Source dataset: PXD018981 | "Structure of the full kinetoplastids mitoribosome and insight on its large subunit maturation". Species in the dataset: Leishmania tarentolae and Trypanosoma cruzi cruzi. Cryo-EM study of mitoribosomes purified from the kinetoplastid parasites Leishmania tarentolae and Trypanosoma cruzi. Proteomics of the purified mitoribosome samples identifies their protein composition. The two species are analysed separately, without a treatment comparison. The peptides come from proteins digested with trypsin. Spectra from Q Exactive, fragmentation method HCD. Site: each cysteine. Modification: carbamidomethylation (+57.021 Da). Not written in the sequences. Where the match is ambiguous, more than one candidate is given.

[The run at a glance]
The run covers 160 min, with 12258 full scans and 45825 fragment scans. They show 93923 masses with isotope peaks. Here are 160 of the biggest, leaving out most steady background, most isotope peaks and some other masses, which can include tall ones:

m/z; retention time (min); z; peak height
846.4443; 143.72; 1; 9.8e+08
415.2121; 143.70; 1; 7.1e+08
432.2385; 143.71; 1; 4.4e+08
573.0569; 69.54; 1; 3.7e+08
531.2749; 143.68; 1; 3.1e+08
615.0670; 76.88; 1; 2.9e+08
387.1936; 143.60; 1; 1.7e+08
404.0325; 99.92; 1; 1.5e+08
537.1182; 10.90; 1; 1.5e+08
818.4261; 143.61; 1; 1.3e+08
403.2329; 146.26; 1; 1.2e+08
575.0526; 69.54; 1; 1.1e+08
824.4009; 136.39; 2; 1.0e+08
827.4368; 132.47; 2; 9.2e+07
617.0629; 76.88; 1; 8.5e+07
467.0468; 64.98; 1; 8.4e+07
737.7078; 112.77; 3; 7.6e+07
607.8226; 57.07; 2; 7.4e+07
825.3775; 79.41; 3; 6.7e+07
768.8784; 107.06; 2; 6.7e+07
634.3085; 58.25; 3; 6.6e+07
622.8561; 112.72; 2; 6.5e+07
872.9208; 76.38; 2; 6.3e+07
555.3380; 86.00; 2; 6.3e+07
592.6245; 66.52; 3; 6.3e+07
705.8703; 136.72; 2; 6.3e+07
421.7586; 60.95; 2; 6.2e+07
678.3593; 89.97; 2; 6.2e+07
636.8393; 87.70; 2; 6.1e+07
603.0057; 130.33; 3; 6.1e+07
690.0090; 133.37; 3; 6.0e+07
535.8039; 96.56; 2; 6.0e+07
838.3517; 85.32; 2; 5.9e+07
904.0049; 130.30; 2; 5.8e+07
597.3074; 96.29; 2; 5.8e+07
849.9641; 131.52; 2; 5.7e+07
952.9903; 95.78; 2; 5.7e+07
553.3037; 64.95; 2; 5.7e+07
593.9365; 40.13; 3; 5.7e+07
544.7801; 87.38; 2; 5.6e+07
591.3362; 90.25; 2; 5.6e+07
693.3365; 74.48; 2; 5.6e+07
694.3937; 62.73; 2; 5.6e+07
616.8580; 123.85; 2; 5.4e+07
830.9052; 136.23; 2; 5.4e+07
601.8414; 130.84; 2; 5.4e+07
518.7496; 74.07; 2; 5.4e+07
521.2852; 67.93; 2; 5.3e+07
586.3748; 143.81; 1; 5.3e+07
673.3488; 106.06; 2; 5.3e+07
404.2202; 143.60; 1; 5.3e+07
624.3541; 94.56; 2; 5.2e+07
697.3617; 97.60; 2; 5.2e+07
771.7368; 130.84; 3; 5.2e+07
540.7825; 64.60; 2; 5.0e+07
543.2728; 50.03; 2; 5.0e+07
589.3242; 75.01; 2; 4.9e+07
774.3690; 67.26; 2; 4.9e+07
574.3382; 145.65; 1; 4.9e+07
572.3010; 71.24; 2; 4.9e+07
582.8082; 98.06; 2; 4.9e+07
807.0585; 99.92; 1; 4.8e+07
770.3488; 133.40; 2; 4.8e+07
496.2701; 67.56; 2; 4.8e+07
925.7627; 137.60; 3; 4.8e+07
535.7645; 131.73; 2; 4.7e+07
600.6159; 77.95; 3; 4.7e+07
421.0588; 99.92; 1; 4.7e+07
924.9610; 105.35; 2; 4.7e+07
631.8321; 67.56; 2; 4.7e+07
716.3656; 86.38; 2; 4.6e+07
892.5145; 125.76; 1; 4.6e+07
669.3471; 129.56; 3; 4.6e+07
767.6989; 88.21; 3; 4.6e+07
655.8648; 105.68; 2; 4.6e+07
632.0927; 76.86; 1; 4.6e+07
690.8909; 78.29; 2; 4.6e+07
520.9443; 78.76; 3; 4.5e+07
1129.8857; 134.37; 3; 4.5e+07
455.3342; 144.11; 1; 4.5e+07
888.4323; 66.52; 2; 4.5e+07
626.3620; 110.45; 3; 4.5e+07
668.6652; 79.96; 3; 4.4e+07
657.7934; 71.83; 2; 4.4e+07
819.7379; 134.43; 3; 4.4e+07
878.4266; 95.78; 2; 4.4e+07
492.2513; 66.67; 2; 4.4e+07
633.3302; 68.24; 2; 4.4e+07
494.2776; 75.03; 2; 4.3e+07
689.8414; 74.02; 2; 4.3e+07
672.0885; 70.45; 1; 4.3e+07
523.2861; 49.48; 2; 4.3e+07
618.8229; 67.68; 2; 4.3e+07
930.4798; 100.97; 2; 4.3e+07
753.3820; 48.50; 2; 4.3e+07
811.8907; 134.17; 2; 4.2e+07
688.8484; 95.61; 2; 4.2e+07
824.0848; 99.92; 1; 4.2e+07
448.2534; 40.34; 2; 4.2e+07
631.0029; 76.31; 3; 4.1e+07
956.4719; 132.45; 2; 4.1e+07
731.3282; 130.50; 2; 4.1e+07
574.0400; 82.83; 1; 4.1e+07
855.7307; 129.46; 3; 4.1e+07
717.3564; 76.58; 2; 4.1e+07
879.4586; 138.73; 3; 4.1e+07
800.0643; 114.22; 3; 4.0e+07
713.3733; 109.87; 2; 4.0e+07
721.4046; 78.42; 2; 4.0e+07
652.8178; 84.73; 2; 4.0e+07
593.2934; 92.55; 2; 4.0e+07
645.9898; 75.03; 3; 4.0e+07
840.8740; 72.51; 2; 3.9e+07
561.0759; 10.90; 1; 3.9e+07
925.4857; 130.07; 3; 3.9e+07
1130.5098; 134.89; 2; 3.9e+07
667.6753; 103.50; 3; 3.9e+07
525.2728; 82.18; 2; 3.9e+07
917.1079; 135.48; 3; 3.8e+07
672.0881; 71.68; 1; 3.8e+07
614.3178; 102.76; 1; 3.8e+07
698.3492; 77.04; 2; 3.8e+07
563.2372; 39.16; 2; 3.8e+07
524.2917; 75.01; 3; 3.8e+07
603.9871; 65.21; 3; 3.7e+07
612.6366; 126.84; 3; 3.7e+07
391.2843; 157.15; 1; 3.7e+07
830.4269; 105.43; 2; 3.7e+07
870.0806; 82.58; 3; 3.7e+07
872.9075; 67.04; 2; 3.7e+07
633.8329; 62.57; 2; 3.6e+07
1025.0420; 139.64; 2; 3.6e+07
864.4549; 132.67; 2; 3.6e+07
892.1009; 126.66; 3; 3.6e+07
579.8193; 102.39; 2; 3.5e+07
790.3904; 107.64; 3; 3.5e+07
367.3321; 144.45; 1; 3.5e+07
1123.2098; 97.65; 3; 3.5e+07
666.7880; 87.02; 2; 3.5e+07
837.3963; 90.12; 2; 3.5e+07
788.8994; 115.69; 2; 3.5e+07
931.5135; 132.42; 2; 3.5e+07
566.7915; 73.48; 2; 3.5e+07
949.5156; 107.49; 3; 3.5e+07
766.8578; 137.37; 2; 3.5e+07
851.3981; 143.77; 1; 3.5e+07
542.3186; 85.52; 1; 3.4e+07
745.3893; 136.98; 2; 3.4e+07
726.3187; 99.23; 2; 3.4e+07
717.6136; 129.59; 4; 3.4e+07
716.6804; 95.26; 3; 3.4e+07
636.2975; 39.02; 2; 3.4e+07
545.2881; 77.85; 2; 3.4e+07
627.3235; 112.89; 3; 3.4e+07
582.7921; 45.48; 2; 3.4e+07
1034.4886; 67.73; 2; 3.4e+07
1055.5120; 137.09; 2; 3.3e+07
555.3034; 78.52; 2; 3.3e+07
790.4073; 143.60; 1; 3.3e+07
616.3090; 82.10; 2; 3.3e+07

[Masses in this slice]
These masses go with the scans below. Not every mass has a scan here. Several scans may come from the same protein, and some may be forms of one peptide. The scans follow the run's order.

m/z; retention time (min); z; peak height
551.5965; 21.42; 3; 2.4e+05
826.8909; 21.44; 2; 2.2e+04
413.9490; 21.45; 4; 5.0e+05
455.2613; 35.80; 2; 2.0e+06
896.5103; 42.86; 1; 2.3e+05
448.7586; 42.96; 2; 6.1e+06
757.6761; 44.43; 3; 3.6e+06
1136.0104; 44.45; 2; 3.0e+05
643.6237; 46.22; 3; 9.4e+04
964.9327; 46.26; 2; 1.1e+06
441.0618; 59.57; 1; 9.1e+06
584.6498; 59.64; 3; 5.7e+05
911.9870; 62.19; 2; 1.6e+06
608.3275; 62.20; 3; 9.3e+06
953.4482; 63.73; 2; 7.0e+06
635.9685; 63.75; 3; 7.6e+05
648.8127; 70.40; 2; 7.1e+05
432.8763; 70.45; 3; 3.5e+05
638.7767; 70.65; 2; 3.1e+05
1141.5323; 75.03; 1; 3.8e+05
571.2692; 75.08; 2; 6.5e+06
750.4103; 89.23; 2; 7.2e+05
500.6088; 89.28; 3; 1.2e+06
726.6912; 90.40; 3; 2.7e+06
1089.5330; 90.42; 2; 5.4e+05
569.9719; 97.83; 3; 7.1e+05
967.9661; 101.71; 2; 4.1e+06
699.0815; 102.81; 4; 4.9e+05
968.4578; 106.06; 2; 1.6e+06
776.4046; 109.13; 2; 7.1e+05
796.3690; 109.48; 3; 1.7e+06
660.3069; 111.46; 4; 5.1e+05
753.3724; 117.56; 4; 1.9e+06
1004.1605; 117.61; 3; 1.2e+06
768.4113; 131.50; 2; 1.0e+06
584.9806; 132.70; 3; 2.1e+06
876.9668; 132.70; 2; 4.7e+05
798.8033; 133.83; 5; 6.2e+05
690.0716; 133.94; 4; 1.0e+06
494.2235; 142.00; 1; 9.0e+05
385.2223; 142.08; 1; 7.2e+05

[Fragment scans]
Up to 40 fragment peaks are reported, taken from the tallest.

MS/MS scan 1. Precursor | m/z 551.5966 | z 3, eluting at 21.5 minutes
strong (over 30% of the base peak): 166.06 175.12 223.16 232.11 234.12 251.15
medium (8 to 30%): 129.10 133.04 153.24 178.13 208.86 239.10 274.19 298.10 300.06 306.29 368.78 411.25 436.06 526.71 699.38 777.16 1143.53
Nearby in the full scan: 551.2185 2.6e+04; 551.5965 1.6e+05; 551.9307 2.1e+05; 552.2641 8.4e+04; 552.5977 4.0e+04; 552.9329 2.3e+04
Sequence: LHCVDNTNCKHVR
Reliability: confident, 99%
From: Ribosomal protein L14, putative (LtaPh_3437500, A0A640KRQ9)
Ions assigned:
175.12 y1
274.19 y2
411.25 y3
699.38 y5
1143.53 y9
251.15 b2
223.16 a2
298.10 int HC
133.04 immonium C(cam)

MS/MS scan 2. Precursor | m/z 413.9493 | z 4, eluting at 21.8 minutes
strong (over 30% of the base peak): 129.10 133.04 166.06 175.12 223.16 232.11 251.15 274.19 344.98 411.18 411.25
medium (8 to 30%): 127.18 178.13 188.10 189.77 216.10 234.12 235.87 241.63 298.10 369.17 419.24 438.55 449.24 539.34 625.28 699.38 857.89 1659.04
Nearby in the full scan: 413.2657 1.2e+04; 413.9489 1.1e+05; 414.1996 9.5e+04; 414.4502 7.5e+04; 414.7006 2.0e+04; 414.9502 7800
The same neutral mass as scan 1, in a different charge state and at about the same time. The peaks in common include scan 1's b2, y1, y2, y3 and y5.
Sequence: LHCVDNTNCKHVR
Reliability: confident, 99%
From: Ribosomal protein L14, putative (LtaPh_3437500, A0A640KRQ9)
Ions assigned:
175.12 y1
274.19 y2
411.25 y3
539.34 y4
699.38 y5
251.15 b2
411.18 b3
625.28 b5
223.16 a2
188.10 int NT-28
216.10 int NT
298.10 int HC
133.04 immonium C(cam)

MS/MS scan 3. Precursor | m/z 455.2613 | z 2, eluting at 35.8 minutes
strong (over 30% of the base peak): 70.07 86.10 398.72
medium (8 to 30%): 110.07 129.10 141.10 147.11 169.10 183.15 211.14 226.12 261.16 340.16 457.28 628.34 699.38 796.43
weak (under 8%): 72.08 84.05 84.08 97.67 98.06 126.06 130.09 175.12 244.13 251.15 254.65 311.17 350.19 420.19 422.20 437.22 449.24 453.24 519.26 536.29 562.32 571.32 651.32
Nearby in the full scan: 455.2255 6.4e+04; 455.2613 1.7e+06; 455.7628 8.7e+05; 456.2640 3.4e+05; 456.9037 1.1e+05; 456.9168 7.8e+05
Sequence: LPAGNPVNK
Reliability: confident, 99%
From: Ribosomal protein L14, putative (LtaPh_3437500, A0A640KRQ9)
Ions assigned:
147.11 y1
261.16 y2
457.28 y4
571.32 y5
628.34 y6
699.38 y7
350.19 y7(2+)
796.43 y8
398.72 y8(2+)
211.14 b2
453.24 b5
129.10 y1-18
130.09 y1-17
244.13 y2-17
183.15 a2
141.10 int PA-28
169.10 int PA
226.12 int PAG
311.17 int NPV
340.16 int PAGN
437.22 int PAGNP
536.29 int PAGNPV
70.07 immonium P
72.08 immonium V
84.08 immonium K-17
86.10 immonium L/I

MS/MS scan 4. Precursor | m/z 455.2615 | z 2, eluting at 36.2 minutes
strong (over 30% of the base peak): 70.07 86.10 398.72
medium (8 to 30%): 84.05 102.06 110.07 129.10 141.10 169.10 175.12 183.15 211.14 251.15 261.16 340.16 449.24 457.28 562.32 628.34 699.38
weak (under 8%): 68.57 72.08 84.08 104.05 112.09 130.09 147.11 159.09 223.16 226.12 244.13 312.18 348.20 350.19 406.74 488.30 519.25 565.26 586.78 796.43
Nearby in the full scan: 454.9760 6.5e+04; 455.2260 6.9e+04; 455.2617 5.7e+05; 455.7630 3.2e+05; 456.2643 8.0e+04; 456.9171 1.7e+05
The same precursor as scan 3 and at about the same time. Recurring here: scan 3's y1, y2, y4, y6, y7, y7(2+), y8 and y8(2+).
Sequence: LPAGNPVNK
Reliability: confident, 99%
From: Ribosomal protein L14, putative (LtaPh_3437500, A0A640KRQ9)
Ions assigned:
147.11 y1
261.16 y2
457.28 y4
628.34 y6
699.38 y7
350.19 y7(2+)
796.43 y8
398.72 y8(2+)
211.14 b2
129.10 y1-18
130.09 y1-17
244.13 y2-17
183.15 a2
141.10 int PA-28
169.10 int PA
226.12 int PAG
340.16 int PAGN
70.07 immonium P
72.08 immonium V
84.08 immonium K-17
86.10 immonium L/I

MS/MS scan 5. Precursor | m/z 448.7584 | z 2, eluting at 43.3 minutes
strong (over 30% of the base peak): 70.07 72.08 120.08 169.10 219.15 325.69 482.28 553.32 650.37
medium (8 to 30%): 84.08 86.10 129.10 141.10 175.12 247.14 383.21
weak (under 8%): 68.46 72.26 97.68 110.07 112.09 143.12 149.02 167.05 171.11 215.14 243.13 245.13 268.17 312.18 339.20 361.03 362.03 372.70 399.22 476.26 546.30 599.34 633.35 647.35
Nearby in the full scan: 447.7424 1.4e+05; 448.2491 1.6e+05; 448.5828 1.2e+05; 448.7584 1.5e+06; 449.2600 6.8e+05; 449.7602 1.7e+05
Sequence: VFPAVAHR
Reliability: confident, 99%
From: Ribosomal protein L14, putative (LtaPh_3437500, A0A640KRQ9)
Ions assigned:
175.12 y1
312.18 y2
383.21 y3
482.28 y4
553.32 y5
650.37 y6
325.69 y6(2+)
399.22 y7(2+)
247.14 b2
633.35 y6-17
219.15 a2
141.10 int PA-28
143.12 int AV-28
169.10 int PA
171.11 int AV
245.13 int FP
268.17 int PAV
339.20 int PAVA
476.26 int PAVAH
70.07 immonium P
72.08 immonium V
110.07 immonium H
112.09 immonium R-17
120.08 immonium F

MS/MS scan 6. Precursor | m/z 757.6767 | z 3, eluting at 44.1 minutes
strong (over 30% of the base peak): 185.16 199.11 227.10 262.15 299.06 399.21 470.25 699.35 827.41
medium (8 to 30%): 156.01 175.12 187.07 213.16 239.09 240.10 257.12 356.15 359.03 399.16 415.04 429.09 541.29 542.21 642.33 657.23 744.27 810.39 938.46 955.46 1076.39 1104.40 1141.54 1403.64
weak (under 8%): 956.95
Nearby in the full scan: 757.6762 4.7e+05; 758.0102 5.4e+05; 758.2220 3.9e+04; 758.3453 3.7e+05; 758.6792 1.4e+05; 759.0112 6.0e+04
Sequence: VLPEEGEDSSSGEQQGTAAHSR
Reliability: confident, 99%
From: Mitochondrial glycoprotein-like protein (LtaPh_0508100, A0A640K9L5)
Ions assigned:
175.12 y1
262.15 y2
399.21 y3
470.25 y4
541.29 y5
642.33 y6
699.35 y7
827.41 y8
955.46 y9
1141.54 y11
213.16 b2
810.39 y8-17
185.16 a2
187.07 int EG
199.11 int PE-28
227.10 int PE
257.12 int QQ
356.15 int PEE
542.21 int PEEGE
657.23 int PEEGED

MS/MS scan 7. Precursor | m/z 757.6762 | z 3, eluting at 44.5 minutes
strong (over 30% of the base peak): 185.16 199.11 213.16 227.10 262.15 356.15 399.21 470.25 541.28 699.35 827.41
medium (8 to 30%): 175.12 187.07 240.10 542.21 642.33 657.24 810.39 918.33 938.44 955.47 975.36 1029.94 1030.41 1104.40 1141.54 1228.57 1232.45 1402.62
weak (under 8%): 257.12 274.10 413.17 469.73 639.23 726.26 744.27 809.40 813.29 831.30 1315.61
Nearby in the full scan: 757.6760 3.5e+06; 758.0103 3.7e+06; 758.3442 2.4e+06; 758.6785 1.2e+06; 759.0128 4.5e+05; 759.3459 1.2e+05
Same precursor as scan 6 and at about the same time. Recurring here: scan 6's y3, y4, y5, y6, y7, y8, y9 and y11.
Sequence: VLPEEGEDSSSGEQQGTAAHSR
Reliability: confident, 99%
From: Mitochondrial glycoprotein-like protein (LtaPh_0508100, A0A640K9L5)
Ions assigned:
175.12 y1
262.15 y2
399.21 y3
470.25 y4
541.28 y5
642.33 y6
699.35 y7
827.41 y8
955.47 y9
1141.54 y11
1228.57 y12
1315.61 y13
1402.62 y14
213.16 b2
809.40 y8-18
810.39 y8-17
938.44 y9-17
469.73 y9-17(2+)
185.16 a2
187.07 int EG
199.11 int PE-28
227.10 int PE
257.12 int QQ
274.10 int SGE
356.15 int PEE
413.17 int PEEG
542.21 int PEEGE
657.24 int PEEGED

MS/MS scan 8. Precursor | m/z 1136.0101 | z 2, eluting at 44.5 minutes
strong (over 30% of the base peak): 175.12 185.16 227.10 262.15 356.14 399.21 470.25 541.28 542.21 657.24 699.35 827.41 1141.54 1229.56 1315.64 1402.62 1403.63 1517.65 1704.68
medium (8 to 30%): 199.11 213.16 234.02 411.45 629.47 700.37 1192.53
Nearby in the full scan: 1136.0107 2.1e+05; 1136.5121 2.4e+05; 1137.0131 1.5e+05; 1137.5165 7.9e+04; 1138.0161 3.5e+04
The same neutral mass as scan 7, at another charge and at about the same time. Shared peaks include that scan's y2, y3, y4, y5, y7, y8, y11 and y14.
Sequence: VLPEEGEDSSSGEQQGTAAHSR
Reliability: confident, 99%
From: Mitochondrial glycoprotein-like protein (LtaPh_0508100, A0A640K9L5)
Ions assigned:
175.12 y1
262.15 y2
399.21 y3
470.25 y4
541.28 y5
699.35 y7
827.41 y8
1141.54 y11
1402.62 y14
1517.65 y15
213.16 b2
185.16 a2
199.11 int PE-28
227.10 int PE
356.14 int PEE
542.21 int PEEGE
657.24 int PEEGED
1403.63 y14 M+1

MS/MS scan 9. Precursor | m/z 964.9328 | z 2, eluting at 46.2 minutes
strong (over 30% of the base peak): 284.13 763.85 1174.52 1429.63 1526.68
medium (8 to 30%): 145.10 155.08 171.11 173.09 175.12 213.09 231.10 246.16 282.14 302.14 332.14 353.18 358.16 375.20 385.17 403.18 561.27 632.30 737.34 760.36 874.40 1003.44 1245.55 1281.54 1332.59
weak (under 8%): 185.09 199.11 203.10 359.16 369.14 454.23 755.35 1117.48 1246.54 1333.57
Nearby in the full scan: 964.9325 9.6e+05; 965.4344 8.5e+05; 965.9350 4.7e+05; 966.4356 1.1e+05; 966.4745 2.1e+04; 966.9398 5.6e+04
Sequence: ATETPPSAGNENGAAGEEAR
Reliability: confident, 99%
From: Mitochondrial glycoprotein-like protein (LtaPh_0508100, A0A640K9L5)
Ions assigned:
175.12 y1
246.16 y2
375.20 y3
561.27 y5
632.30 y6
760.36 y8
874.40 y9
1003.44 y10
1117.48 y11
1174.52 y12
1245.55 y13
1332.59 y14
1429.63 y15
1526.68 y16
763.85 y16(2+)
173.09 b2
302.14 b3
403.18 b4
755.35 b8
155.08 b2-18
284.13 b3-18
385.17 b4-18
737.34 b8-18
145.10 a2
171.11 int TP-28
185.09 int PS
199.11 int TP
203.10 int TE-28
213.09 int TE-18
231.10 int TE
282.14 int PPS
332.14 int TET
353.18 int PPSA

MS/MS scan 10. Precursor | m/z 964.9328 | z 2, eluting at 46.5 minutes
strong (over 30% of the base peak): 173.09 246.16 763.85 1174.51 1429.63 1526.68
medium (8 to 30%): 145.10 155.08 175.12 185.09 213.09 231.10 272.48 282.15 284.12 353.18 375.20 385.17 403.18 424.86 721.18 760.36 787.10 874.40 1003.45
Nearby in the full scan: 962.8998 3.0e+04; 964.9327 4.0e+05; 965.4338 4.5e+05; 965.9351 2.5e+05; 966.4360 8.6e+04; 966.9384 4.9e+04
The same precursor as scan 9 and at about the same time. Recurring here: that scan's y3, y8, y9, y10, y12, y15, y16 and y16(2+).
Sequence: ATETPPSAGNENGAAGEEAR
Reliability: confident, 99%
From: Mitochondrial glycoprotein-like protein (LtaPh_0508100, A0A640K9L5)
Ions assigned:
175.12 y1
246.16 y2
375.20 y3
760.36 y8
874.40 y9
1003.45 y10
1174.51 y12
1429.63 y15
1526.68 y16
763.85 y16(2+)
173.09 b2
403.18 b4
155.08 b2-18
284.12 b3-18
385.17 b4-18
145.10 a2
185.09 int PS
213.09 int TE-18
231.10 int TE
282.15 int PPS
353.18 int PPSA

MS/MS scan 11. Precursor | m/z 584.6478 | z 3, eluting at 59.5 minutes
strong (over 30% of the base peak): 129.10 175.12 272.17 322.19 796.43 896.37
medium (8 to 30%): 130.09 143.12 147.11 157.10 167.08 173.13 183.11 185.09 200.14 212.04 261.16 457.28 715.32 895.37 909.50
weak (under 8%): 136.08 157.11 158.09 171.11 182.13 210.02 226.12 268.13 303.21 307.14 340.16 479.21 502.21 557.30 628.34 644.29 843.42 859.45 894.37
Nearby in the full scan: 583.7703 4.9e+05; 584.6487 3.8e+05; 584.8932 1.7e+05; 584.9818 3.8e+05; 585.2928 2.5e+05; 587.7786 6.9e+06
Compared with scan 4, the neutral mass is about 842.41 Da heavier. Shared peaks include that scan's y1, y2, y4, y6 and y8.
Sequence: PSTTDAAAKLPAGNPVNK
Reliability: confident, 99%
From: Ribosomal protein L14, putative (LtaPh_3437500, A0A640KRQ9)
Ions assigned:
147.11 y1
261.16 y2
457.28 y4
628.34 y6
796.43 y8
909.50 y9
185.09 b2
502.21 b5
644.29 b7
715.32 b8
843.42 b9
129.10 y1-18
130.09 y1-17
167.08 b2-18
268.13 b3-18
157.10 a2
226.12 int PAG
340.16 int PAGN

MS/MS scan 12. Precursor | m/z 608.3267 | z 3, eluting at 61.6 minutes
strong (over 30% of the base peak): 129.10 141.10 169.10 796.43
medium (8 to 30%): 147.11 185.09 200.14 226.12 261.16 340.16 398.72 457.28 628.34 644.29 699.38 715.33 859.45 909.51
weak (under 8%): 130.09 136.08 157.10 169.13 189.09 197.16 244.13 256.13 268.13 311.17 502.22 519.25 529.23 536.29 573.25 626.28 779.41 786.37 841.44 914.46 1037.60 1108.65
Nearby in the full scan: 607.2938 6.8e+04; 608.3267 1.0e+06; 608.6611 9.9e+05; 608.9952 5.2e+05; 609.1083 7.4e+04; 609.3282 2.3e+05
Relative to scan 11, the neutral mass is about 71.04 Da heavier. Shared peaks include scan 11's y1, y2, y4, y6, y8 and y9. Shifted by that mass: that scan's b2 to 256.13 (b3 here), b5 to 573.25 (b6 here), b7 to 715.33 (b8 here), b8 to 786.37 (b9 here), b9 to 914.46 (b10 here).
Sequence: APSTTDAAAKLPAGNPVNK
Reliability: confident, 98%
From: Ribosomal protein L14, putative (LtaPh_3437500, A0A640KRQ9)
Ions assigned:
147.11 y1
261.16 y2
457.28 y4
628.34 y6
699.38 y7
796.43 y8
398.72 y8(2+)
909.51 y9
1037.60 y10
1108.65 y11
169.10 b2
256.13 b3
573.25 b6
644.29 b7
715.33 b8
786.37 b9
914.46 b10
129.10 y1-18
130.09 y1-17
244.13 y2-17
779.41 y8-17
626.28 b7-18
141.10 a2
157.10 int PS-28
185.09 int PS
189.09 int ST
200.14 int AK
226.12 int PAG
311.17 int NPV
340.16 int PAGN
502.22 int PSTTD
536.29 int PAGNPV

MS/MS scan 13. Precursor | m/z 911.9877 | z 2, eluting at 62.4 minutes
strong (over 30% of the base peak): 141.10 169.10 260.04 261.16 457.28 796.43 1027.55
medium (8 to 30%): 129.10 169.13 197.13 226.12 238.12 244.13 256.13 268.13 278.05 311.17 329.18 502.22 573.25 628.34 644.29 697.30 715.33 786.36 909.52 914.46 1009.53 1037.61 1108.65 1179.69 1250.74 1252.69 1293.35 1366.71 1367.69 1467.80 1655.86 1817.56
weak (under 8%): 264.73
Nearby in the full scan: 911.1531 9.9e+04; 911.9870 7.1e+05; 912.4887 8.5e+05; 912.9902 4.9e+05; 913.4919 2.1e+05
The same neutral mass as scan 12, at another charge. The peaks in common include that scan's b10, y2, y4, y6, y8, y9, y10 and y11.
Sequence: APSTTDAAAKLPAGNPVNK
Reliability: confident, 99%
From: Ribosomal protein L14, putative (LtaPh_3437500, A0A640KRQ9)
Ions assigned:
261.16 y2
457.28 y4
628.34 y6
796.43 y8
909.52 y9
1037.61 y10
1108.65 y11
1179.69 y12
169.10 b2
256.13 b3
573.25 b6
644.29 b7
715.33 b8
786.36 b9
914.46 b10
1027.55 b11
1366.71 b15
129.10 y1-18
244.13 y2-17
238.12 b3-18
1009.53 b11-18
141.10 a2
169.13 int PV-28
197.13 int PV
226.12 int PAG
311.17 int NPV
502.22 int PSTTD

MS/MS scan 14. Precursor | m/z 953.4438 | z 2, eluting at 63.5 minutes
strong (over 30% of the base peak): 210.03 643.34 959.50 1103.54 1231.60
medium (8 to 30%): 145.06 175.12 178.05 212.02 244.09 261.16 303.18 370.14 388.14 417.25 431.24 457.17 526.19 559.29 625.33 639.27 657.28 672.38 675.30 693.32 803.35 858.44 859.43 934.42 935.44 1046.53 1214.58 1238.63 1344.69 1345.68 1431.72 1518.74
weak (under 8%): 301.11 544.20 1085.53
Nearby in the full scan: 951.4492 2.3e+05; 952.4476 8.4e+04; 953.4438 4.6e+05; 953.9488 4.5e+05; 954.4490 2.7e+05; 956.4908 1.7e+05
Sequence: SGAGDSSLQGSTGELQQQR
Reliability: fairly confident, 90%
From: Mitochondrial glycoprotein-like protein (LtaPh_0508100, A0A640K9L5)
Ions assigned:
175.12 y1
303.18 y2
431.24 y3
559.29 y4
672.38 y5
858.44 y7
959.50 y8
1046.53 y9
1103.54 y10
1231.60 y11
1344.69 y12
1431.72 y13
1518.74 y14
145.06 b2
388.14 b5
675.30 b8
803.35 b9
1085.53 y10-18
1214.58 y11-17
370.14 b5-18
457.17 b6-18
544.20 b7-18
657.28 b8-18
244.09 int AGD
301.11 int GAGD

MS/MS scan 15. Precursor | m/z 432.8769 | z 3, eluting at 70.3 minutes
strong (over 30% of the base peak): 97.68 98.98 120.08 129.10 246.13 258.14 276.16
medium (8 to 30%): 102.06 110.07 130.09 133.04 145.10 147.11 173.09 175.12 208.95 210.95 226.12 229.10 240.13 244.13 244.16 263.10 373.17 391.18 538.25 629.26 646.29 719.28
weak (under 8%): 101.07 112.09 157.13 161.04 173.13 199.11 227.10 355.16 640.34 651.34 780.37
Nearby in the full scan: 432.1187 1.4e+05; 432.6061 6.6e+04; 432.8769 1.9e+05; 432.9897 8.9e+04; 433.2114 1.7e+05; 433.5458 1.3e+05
Sequence: CIDKEIFDEK
Reliability: confident, 99%
From: Mitochondrial glycoprotein-like protein (LtaPh_0508100, A0A640K9L5)
Ions assigned:
147.11 y1
276.16 y2
391.18 y3
538.25 y4
651.34 y5
780.37 y6
646.29 b5
129.10 y1-18
130.09 y1-17
258.14 y2-18
373.17 y3-18
629.26 b5-17
133.04 a1
246.13 a2
102.06 immonium E
120.08 immonium F

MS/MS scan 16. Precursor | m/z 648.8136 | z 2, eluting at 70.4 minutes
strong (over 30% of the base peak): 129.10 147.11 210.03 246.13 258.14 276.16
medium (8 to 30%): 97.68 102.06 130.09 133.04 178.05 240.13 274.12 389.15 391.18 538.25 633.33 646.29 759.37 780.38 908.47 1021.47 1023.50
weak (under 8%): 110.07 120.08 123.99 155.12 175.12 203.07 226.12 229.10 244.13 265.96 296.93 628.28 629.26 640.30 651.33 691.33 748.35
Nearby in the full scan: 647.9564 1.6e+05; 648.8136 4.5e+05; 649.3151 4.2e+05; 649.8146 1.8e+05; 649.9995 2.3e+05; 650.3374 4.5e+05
The same neutral mass as scan 15, in a different charge state and at about the same time. The peaks in common include scan 15's b5, y1, y2, y3, y4, y5 and y6.
Sequence: CIDKEIFDEK
Reliability: confident, 99%
From: Mitochondrial glycoprotein-like protein (LtaPh_0508100, A0A640K9L5)
Ions assigned:
147.11 y1
276.16 y2
391.18 y3
538.25 y4
651.33 y5
780.38 y6
908.47 y7
1023.50 y8
274.12 b2
389.15 b3
646.29 b5
759.37 b6
1021.47 b8
129.10 y1-18
130.09 y1-17
258.14 y2-18
633.33 y5-18
628.28 b5-18
629.26 b5-17
133.04 a1
246.13 a2
640.30 p-17(2+)
244.13 int DK
102.06 immonium E
120.08 immonium F

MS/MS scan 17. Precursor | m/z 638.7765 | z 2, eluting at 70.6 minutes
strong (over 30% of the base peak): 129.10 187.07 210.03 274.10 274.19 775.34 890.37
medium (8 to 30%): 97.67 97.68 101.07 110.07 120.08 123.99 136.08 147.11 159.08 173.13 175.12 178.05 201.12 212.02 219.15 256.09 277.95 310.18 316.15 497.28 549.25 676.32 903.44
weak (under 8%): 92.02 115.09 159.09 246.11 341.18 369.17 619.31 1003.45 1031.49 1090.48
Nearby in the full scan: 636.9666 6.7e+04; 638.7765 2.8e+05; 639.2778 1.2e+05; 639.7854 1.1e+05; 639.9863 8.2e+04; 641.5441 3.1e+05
Sequence: DASLDPECDVR
Reliability: confident, 99%
From: Mitochondrial glycoprotein-like protein (LtaPh_0508100, A0A640K9L5)
Ions assigned:
175.12 y1
274.19 y2
549.25 y4
775.34 y6
890.37 y7
1003.45 y8
1090.48 y9
187.07 b2
274.10 b3
256.09 b3-18
369.17 b4-18
159.08 a2
246.11 a3
173.13 int SL-28
201.12 int SL
316.15 int SLD

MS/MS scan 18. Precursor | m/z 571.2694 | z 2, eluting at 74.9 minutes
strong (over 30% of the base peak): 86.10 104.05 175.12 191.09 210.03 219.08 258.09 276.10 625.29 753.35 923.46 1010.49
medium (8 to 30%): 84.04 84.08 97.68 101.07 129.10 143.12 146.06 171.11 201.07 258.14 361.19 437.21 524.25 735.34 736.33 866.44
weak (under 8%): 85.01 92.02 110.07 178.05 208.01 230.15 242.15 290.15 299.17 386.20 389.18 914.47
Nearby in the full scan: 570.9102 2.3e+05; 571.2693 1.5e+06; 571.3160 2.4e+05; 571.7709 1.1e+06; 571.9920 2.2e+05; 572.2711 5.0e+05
Sequence: MSGLQTSFDR
Reliability: confident, 99%
From: Ribosomal protein L14, putative (LtaPh_3437500, A0A640KRQ9)
Ions assigned:
175.12 y1
290.15 y2
437.21 y3
524.25 y4
625.29 y5
753.35 y6
866.44 y7
923.46 y8
1010.49 y9
219.08 b2
276.10 b3
389.18 b4
735.34 y6-18
736.33 y6-17
201.07 b2-18
258.09 b3-18
191.09 a2
361.19 a4
143.12 int GL-28
171.11 int GL
242.15 int LQ
258.14 int SGL
299.17 int GLQ
386.20 int SGLQ
84.04 immonium Q-17
86.10 immonium L/I
101.07 immonium Q
104.05 immonium M

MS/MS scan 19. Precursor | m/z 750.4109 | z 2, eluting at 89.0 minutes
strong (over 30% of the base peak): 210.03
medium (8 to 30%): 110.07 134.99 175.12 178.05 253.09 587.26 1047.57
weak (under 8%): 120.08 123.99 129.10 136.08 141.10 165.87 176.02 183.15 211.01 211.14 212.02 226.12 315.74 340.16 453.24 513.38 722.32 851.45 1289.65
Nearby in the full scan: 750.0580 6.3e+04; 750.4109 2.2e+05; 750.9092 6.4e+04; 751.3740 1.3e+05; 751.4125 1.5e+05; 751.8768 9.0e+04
Against scan 4, the neutral mass is about 590.30 Da heavier. The peaks in common include scan 4's b2. Shifted by that mass: scan 4's y2 to 851.45 (y6 here), y4 to 1047.57 (y8 here).
Sequence: LPAGNPVNKTWFR
Reliability: fairly confident, 90%
From: Ribosomal protein L14, putative (LtaPh_3437500, A0A640KRQ9)
Ions assigned:
175.12 y1
851.45 y6
1047.57 y8
211.14 b2
453.24 b5
183.15 a2
120.08 immonium F

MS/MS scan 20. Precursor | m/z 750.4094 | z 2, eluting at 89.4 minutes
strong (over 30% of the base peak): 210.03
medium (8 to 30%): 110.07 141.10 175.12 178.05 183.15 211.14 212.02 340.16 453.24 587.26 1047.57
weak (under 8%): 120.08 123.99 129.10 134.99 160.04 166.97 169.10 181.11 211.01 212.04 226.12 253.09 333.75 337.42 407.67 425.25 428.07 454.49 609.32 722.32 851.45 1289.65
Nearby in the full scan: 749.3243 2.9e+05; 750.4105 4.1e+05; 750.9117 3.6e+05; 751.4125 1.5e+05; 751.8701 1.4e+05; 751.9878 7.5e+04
Same precursor as scan 19 and at about the same time. Shared peaks include scan 19's b2, b5, y1, y6 and y8.
Sequence: LPAGNPVNKTWFR
Reliability: fairly confident, 90%
From: Ribosomal protein L14, putative (LtaPh_3437500, A0A640KRQ9)
Ions assigned:
175.12 y1
609.32 y4
851.45 y6
1047.57 y8
211.14 b2
453.24 b5
183.15 a2
425.25 a5
226.12 int PAG
340.16 int PAGN
120.08 immonium F

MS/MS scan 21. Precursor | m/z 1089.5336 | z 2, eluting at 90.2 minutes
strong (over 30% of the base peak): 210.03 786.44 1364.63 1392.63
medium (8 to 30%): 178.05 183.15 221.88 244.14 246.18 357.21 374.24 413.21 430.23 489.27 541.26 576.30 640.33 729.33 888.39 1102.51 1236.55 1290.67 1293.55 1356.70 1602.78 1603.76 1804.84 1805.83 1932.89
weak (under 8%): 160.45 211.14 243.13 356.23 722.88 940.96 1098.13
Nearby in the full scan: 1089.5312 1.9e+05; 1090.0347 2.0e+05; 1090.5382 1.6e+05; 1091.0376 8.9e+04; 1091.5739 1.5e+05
Sequence: SRWGNGTEGYGAGVPLSDQVK
Reliability: fairly confident, 90%
From: Ribosomal protein L14, putative (LtaPh_3437500, A0A640KRQ9)
Ions assigned:
246.18 y2
374.24 y3
489.27 y4
576.30 y5
786.44 y7
1290.67 y13
244.14 b2
888.39 b8
1236.55 b12
1293.55 b13
1392.63 b14
1602.78 b16
1804.84 b18
1932.89 b19
356.23 y3-18
357.21 y3-17
1364.63 a14
183.15 int PL-28
211.14 int PL
413.21 int PLSD
541.26 int PLSDQ
640.33 int PLSDQV
1805.83 b18 M+1

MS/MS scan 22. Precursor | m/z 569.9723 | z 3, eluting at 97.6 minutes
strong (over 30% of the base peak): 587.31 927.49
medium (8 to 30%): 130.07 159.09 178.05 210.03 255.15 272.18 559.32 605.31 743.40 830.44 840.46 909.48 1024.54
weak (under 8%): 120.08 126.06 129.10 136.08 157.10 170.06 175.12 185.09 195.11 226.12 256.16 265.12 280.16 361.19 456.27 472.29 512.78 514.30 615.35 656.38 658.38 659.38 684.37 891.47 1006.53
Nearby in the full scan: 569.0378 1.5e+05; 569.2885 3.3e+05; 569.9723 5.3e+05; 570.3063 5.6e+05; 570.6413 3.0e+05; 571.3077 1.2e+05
Sequence: RLWMPPPSSSPSLPR
Reliability: confident, 98%
From: Mitochondrial glycoprotein-like protein (LtaPh_0508100, A0A640K9L5)
Ions assigned:
175.12 y1
272.18 y2
472.29 y4
656.38 y6
743.40 y7
830.44 y8
927.49 y9
1024.54 y10
512.78 y10(2+)
456.27 b3
587.31 b4
684.37 b5
255.15 y2-17
909.48 y9-18
1006.53 y10-18
559.32 a4
157.10 int PS-28
185.09 int PS
195.11 int PP
159.09 immonium W

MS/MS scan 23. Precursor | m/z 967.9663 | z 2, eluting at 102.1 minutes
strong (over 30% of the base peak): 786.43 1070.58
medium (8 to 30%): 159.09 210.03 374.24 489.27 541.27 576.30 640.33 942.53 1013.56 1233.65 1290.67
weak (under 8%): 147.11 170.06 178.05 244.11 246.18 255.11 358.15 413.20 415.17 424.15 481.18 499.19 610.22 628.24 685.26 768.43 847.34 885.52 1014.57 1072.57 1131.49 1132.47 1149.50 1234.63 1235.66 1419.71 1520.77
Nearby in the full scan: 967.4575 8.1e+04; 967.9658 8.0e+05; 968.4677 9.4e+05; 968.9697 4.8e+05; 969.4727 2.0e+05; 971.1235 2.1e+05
Against scan 21, this peptide measures about 243.13 Da lighter. Shared peaks include that scan's y2, y3, y4, y5, y7 and y13. Moved by the same mass: that scan's b14 to 1149.50 (b12 here).
Sequence: WGNGTEGYGAGVPLSDQVK
Reliability: confident, 99%
From: Ribosomal protein L14, putative (LtaPh_3437500, A0A640KRQ9)
Ions assigned:
147.11 y1
246.18 y2
374.24 y3
489.27 y4
576.30 y5
786.43 y7
885.52 y8
942.53 y9
1013.56 y10
1070.58 y11
1233.65 y12
1290.67 y13
1419.71 y14
1520.77 y15
244.11 b2
358.15 b3
415.17 b4
1149.50 b12
768.43 y7-18
499.19 b5-17
628.24 b6-17
685.26 b7-17
847.34 b8-18
1131.49 b12-18
1132.47 b12-17
413.20 int PLSD
640.33 int PLSDQV
159.09 immonium W

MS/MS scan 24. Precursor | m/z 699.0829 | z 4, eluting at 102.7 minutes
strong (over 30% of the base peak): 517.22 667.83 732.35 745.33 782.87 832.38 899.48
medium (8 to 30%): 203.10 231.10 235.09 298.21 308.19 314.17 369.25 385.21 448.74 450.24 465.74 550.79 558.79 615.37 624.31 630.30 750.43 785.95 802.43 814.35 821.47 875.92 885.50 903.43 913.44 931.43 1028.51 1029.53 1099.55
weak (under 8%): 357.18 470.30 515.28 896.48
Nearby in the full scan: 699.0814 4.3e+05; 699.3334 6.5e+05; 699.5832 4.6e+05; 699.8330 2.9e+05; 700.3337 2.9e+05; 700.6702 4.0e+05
Sequence: MMDDDEDATGAAAAAAVHLSHAPTLRR
Reliability: tentative, 60%
From: Mitochondrial glycoprotein-like protein (LtaPh_0508100, A0A640K9L5), if the peptide is right
Ions assigned:
750.43 y14(2+)
785.95 y15(2+)
821.47 y16(2+)
885.50 y18(2+)
235.09 a2

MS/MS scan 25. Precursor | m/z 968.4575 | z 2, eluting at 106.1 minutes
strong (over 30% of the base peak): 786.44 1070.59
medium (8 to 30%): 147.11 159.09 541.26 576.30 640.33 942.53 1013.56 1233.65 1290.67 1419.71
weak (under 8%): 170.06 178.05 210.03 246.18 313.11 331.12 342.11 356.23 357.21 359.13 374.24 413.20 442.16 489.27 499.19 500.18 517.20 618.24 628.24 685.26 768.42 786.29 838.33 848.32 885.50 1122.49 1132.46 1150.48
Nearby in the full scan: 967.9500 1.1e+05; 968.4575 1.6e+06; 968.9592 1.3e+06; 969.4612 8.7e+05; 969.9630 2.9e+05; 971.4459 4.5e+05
Relative to scan 23, the neutral mass is about 0.98 Da heavier. Shared peaks include that scan's y7, y8, y9, y10, y11, y12, y13 and y14. Moved by the same mass: that scan's b3 to 359.13, b12 to 1150.48.
Sequence: WGN[Deamidated]GTEGYGAGVPLSDQVK
Reliability: fairly confident, 95%
From: Ribosomal protein L14, putative (LtaPh_3437500, A0A640KRQ9)
Ions assigned:
147.11 y1
246.18 y2
374.24 y3
489.27 y4
576.30 y5
786.44 y7
885.50 y8
942.53 y9
1013.56 y10
1070.59 y11
1233.65 y12
1290.67 y13
1419.71 y14
359.13 b3
517.20 b5
1150.48 b12
356.23 y3-18
357.21 y3-17
768.42 y7-18
342.11 b3-17
499.19 b5-18
500.18 b5-17
628.24 b6-18
685.26 b7-18
848.32 b8-18
1132.46 b12-18
1122.49 a12
313.11 int SDQ-18
331.12 int SDQ
413.20 int PLSD
541.26 int PLSDQ
640.33 int PLSDQV
159.09 immonium W

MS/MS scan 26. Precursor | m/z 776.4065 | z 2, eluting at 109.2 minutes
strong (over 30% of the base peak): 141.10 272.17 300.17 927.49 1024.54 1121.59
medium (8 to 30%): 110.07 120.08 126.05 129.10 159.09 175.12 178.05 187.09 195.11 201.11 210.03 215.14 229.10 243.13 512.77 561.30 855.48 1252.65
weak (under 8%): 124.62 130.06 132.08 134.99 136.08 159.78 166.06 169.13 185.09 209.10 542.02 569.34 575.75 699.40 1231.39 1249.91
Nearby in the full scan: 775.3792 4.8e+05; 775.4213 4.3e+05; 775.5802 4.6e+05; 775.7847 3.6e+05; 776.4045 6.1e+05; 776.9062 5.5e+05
Compared with scan 22, the neutral mass is about 156.10 Da lighter. Shared peaks include that scan's y1, y2, y9, y10 and y10(2+). Shifted by that mass: scan 22's b3 to 300.17 (b2 here).
Sequence: LWMPPPSSSPSLPR
Reliability: confident, 99%
From: Mitochondrial glycoprotein-like protein (LtaPh_0508100, A0A640K9L5)
Ions assigned:
175.12 y1
272.17 y2
569.34 y5
927.49 y9
1024.54 y10
512.77 y10(2+)
1121.59 y11
561.30 y11(2+)
1252.65 y12
300.17 b2
185.09 int PS
195.11 int PP
201.11 int MP-28
229.10 int MP
159.09 immonium W

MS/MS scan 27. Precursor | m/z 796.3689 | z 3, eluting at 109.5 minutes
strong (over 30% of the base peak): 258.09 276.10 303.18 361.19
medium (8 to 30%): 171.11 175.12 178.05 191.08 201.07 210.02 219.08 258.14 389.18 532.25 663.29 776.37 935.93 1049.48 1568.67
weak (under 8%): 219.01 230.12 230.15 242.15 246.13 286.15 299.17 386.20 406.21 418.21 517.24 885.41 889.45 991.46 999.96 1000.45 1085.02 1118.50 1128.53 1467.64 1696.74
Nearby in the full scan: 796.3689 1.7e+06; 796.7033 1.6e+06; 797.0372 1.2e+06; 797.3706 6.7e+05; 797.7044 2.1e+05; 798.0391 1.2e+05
Against scan 18, this peptide measures about 1245.56 Da heavier. The peaks in common include scan 18's b2, b3, b4 and y1.
Sequence: MSGLQTSFDRNTCILMNDQR
Reliability: confident, 99%
From: Ribosomal protein L14, putative (LtaPh_3437500, A0A640KRQ9)
Ions assigned:
175.12 y1
303.18 y2
418.21 y3
532.25 y4
663.29 y5
776.37 y6
889.45 y7
1049.48 y8
885.41 y14(2+)
935.93 y15(2+)
999.96 y16(2+)
1085.02 y18(2+)
1128.53 y19(2+)
219.08 b2
276.10 b3
389.18 b4
517.24 b5
286.15 y2-17
991.46 y16-17(2+)
201.07 b2-18
258.09 b3-18
191.08 a2
361.19 a4
171.11 int GL
230.12 int QT
242.15 int LQ
258.14 int SGL
299.17 int GLQ
386.20 int SGLQ

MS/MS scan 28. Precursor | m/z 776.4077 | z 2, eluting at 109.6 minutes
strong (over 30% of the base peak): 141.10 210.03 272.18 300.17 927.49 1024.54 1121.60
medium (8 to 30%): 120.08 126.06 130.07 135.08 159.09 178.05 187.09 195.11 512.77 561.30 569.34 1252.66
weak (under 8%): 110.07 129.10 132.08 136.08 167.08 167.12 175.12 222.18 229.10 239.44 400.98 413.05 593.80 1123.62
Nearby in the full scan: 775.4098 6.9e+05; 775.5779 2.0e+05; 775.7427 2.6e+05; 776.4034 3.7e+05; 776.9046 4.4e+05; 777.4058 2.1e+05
The same precursor as scan 26 and at about the same time. Recurring here: scan 26's y1, y2, y5, y9, y10, y10(2+), y11 and y11(2+).
Sequence: LWMPPPSSSPSLPR
Reliability: fairly confident, 90%
From: Mitochondrial glycoprotein-like protein (LtaPh_0508100, A0A640K9L5)
Ions assigned:
175.12 y1
272.18 y2
569.34 y5
927.49 y9
1024.54 y10
512.77 y10(2+)
1121.60 y11
561.30 y11(2+)
300.17 b2
167.12 int PP-28
195.11 int PP
229.10 int MP
159.09 immonium W

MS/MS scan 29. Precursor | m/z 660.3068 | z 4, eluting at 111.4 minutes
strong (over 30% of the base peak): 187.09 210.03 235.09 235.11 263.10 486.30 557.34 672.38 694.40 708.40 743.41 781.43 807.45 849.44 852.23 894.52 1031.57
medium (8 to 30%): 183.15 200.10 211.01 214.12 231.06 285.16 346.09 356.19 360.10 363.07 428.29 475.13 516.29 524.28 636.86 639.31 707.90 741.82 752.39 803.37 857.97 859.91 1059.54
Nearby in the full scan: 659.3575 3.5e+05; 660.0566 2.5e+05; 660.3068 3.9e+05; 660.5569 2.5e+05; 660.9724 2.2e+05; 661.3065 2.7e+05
Sequence: MMDDDEDATGAAAAAAVHLSHAPTLR with an M+1 precursor
Reliability: confident, 99%
From: Mitochondrial glycoprotein-like protein (LtaPh_0508100, A0A640K9L5)
Ions assigned:
486.30 y4
557.34 y5
694.40 y6
781.43 y7
894.52 y8
1031.57 y9
516.29 y9(2+)
636.86 y12(2+)
672.38 y13(2+)
707.90 y14(2+)
743.41 y15(2+)
807.45 y17(2+)
857.97 y18(2+)
852.23 b7
360.10 b3-18
475.13 b4-18
235.09 a2
200.10 int GAA
214.12 int AAA
231.06 int DD
285.16 int AAAA
346.09 int DDD
708.40 y14(2+) M+1

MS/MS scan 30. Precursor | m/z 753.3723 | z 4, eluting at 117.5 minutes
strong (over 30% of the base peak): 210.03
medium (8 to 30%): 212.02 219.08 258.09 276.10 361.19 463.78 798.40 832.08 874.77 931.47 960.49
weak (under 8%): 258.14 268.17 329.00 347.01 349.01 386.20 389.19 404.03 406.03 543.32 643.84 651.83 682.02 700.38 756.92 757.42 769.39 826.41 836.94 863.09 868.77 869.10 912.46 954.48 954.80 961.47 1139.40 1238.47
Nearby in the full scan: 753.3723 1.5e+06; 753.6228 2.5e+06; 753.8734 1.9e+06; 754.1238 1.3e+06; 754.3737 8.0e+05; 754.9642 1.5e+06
Against scan 27, the neutral mass is about 623.38 Da heavier. The peaks in common include scan 27's b2, b3 and b4.
Sequence: MSGLQTSFDRNTCILMNDQRVPLGTR
Reliability: confident, 99%
From: Ribosomal protein L14, putative (LtaPh_3437500, A0A640KRQ9)
Ions assigned:
543.32 y5
463.78 y8(2+)
643.84 y11(2+)
700.38 y12(2+)
756.92 y13(2+)
836.94 y14(2+)
682.02 y17(3+)
769.39 y19(3+)
798.40 y20(3+)
832.08 y21(3+)
874.77 y22(3+)
912.46 y23(3+)
931.47 y24(3+)
960.49 y25(3+)
219.08 b2
276.10 b3
389.19 b4
258.09 b3-18
361.19 a4
258.14 int SGL
268.17 int PLG
386.20 int SGLQ
757.42 y13(2+) M+1

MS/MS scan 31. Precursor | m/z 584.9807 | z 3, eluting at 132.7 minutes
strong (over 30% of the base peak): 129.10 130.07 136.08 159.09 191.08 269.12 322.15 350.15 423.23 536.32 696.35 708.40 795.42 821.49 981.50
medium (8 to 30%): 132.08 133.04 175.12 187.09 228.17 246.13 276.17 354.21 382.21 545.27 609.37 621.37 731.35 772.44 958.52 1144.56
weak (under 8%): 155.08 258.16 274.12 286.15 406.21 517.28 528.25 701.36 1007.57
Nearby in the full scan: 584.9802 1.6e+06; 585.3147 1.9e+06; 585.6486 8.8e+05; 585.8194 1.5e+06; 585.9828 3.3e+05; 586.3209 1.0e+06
Sequence: VKPGNIYWVCLFTR
Reliability: confident, 99%
From: Ribosomal protein L14, putative (LtaPh_3437500, A0A640KRQ9)
Ions assigned:
175.12 y1
276.17 y2
423.23 y3
536.32 y4
696.35 y5
795.42 y6
981.50 y7
1144.56 y8
228.17 b2
609.37 b6
772.44 b7
958.52 b8
258.16 y2-18
406.21 y3-17
155.08 int PG
246.13 int CL-28
269.12 int PGN
274.12 int CL
286.15 int WV
382.21 int PGNI
545.27 int PGNIY
731.35 int PGNIYW
133.04 immonium C(cam)
136.08 immonium Y
159.09 immonium W
Apparently also in the isolation window: YWLSGYILR [z=2] - b2 350.15, y5 621.37, y6 708.40, y7 821.49, y8 1007.57

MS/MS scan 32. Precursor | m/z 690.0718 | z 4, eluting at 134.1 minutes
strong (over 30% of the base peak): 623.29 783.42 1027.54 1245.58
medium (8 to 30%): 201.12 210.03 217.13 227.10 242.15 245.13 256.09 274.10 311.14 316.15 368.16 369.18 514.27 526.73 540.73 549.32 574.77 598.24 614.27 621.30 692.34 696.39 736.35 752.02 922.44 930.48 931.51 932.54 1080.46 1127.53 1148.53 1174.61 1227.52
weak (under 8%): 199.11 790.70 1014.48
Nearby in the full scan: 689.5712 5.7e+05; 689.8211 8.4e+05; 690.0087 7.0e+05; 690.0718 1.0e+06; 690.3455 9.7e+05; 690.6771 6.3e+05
Sequence: DASLDPECDVRGEHFPFSFFVQR with an M+2 precursor
Reliability: fairly confident, 90%
From: Mitochondrial glycoprotein-like protein (LtaPh_0508100, A0A640K9L5)
Ions assigned:
549.32 y4
696.39 y5
783.42 y6
930.48 y7
1027.54 y8
514.27 y8(2+)
1174.61 y9
1014.48 y16(2+)
1127.53 y18(2+)
752.02 y18(3+)
274.10 b3
256.09 b3-18
369.18 b4-18
316.15 int SLD

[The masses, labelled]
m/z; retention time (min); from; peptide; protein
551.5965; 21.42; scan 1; LHCVDNTNCKHVR; Ribosomal protein L14, putative (A0A640KRQ9)
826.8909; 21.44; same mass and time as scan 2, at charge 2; LHCVDNTNCKHVR; Ribosomal protein L14, putative (A0A640KRQ9)
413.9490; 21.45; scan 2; LHCVDNTNCKHVR; Ribosomal protein L14, putative (A0A640KRQ9)
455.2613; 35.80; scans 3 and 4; LPAGNPVNK; Ribosomal protein L14, putative (A0A640KRQ9)
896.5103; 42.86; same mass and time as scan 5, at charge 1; VFPAVAHR; Ribosomal protein L14, putative (A0A640KRQ9)
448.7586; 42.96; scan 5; VFPAVAHR; Ribosomal protein L14, putative (A0A640KRQ9)
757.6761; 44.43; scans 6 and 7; VLPEEGEDSSSGEQQGTAAHSR; Mitochondrial glycoprotein-like protein (A0A640K9L5)
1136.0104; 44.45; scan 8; VLPEEGEDSSSGEQQGTAAHSR; Mitochondrial glycoprotein-like protein (A0A640K9L5)
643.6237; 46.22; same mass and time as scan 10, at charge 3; ATETPPSAGNENGAAGEEAR; Mitochondrial glycoprotein-like protein (A0A640K9L5)
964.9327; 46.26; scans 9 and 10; ATETPPSAGNENGAAGEEAR; Mitochondrial glycoprotein-like protein (A0A640K9L5)
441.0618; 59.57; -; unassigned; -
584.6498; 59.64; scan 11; PSTTDAAAKLPAGNPVNK; Ribosomal protein L14, putative (A0A640KRQ9)
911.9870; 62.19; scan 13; APSTTDAAAKLPAGNPVNK; Ribosomal protein L14, putative (A0A640KRQ9)
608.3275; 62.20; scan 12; APSTTDAAAKLPAGNPVNK; Ribosomal protein L14, putative (A0A640KRQ9)
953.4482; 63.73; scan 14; SGAGDSSLQGSTGELQQQR; Mitochondrial glycoprotein-like protein (A0A640K9L5)
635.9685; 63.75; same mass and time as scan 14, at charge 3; SGAGDSSLQGSTGELQQQR; Mitochondrial glycoprotein-like protein (A0A640K9L5)
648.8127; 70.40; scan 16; CIDKEIFDEK; Mitochondrial glycoprotein-like protein (A0A640K9L5)
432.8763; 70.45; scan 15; CIDKEIFDEK; Mitochondrial glycoprotein-like protein (A0A640K9L5)
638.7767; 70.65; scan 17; DASLDPECDVR; Mitochondrial glycoprotein-like protein (A0A640K9L5)
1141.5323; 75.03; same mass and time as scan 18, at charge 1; MSGLQTSFDR; Ribosomal protein L14, putative (A0A640KRQ9)
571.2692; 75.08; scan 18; MSGLQTSFDR; Ribosomal protein L14, putative (A0A640KRQ9)
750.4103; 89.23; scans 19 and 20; LPAGNPVNKTWFR; Ribosomal protein L14, putative (A0A640KRQ9)
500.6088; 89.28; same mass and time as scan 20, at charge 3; LPAGNPVNKTWFR; Ribosomal protein L14, putative (A0A640KRQ9)
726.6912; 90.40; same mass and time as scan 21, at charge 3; SRWGNGTEGYGAGVPLSDQVK; Ribosomal protein L14, putative (A0A640KRQ9)
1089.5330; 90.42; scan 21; SRWGNGTEGYGAGVPLSDQVK; Ribosomal protein L14, putative (A0A640KRQ9)
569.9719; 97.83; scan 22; RLWMPPPSSSPSLPR; Mitochondrial glycoprotein-like protein (A0A640K9L5)
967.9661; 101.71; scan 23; WGNGTEGYGAGVPLSDQVK; Ribosomal protein L14, putative (A0A640KRQ9)
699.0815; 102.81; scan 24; MMDDDEDATGAAAAAAVHLSHAPTLRR (uncertain); Mitochondrial glycoprotein-like protein (A0A640K9L5), if the peptide is right
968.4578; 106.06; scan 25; WGN[Deamidated]GTEGYGAGVPLSDQVK; Ribosomal protein L14, putative (A0A640KRQ9)
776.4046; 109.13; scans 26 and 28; LWMPPPSSSPSLPR; Mitochondrial glycoprotein-like protein (A0A640K9L5)
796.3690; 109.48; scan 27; MSGLQTSFDRNTCILMNDQR; Ribosomal protein L14, putative (A0A640KRQ9)
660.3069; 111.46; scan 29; MMDDDEDATGAAAAAAVHLSHAPTLR with an M+1 precursor; Mitochondrial glycoprotein-like protein (A0A640K9L5)
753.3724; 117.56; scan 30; MSGLQTSFDRNTCILMNDQRVPLGTR; Ribosomal protein L14, putative (A0A640KRQ9)
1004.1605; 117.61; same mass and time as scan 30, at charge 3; MSGLQTSFDRNTCILMNDQRVPLGTR; Ribosomal protein L14, putative (A0A640KRQ9)
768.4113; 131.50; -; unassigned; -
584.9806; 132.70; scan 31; VKPGNIYWVCLFTR; Ribosomal protein L14, putative (A0A640KRQ9)
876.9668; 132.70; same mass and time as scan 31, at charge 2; VKPGNIYWVCLFTR; Ribosomal protein L14, putative (A0A640KRQ9)
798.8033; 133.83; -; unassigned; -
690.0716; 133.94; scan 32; DASLDPECDVRGEHFPFSFFVQR with an M+2 precursor; Mitochondrial glycoprotein-like protein (A0A640K9L5)
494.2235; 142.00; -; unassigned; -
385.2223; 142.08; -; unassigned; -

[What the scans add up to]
- Scans 1, 2, 3, 4, 5, 11, 12, 13, 18, 19, 20, 21, 23, 25, 27, 30 and 31: 12 peptides of Ribosomal protein L14, putative (LtaPh_3437500, A0A640KRQ9). These scans cover residues 10-32, 45-78, 93-100, 120-133 and 140-165 of its 190 residues.
- Scans 6, 7, 8, 9, 10, 14, 15, 16, 17, 22, 26, 28, 29 and 32: 9 peptides of Mitochondrial glycoprotein-like protein (LtaPh_0508100, A0A640K9L5). These scans cover residues 48-93, 111-120, 151-165, 176-194 and 216-260 of its 384 residues. Scan 24 may belong here too.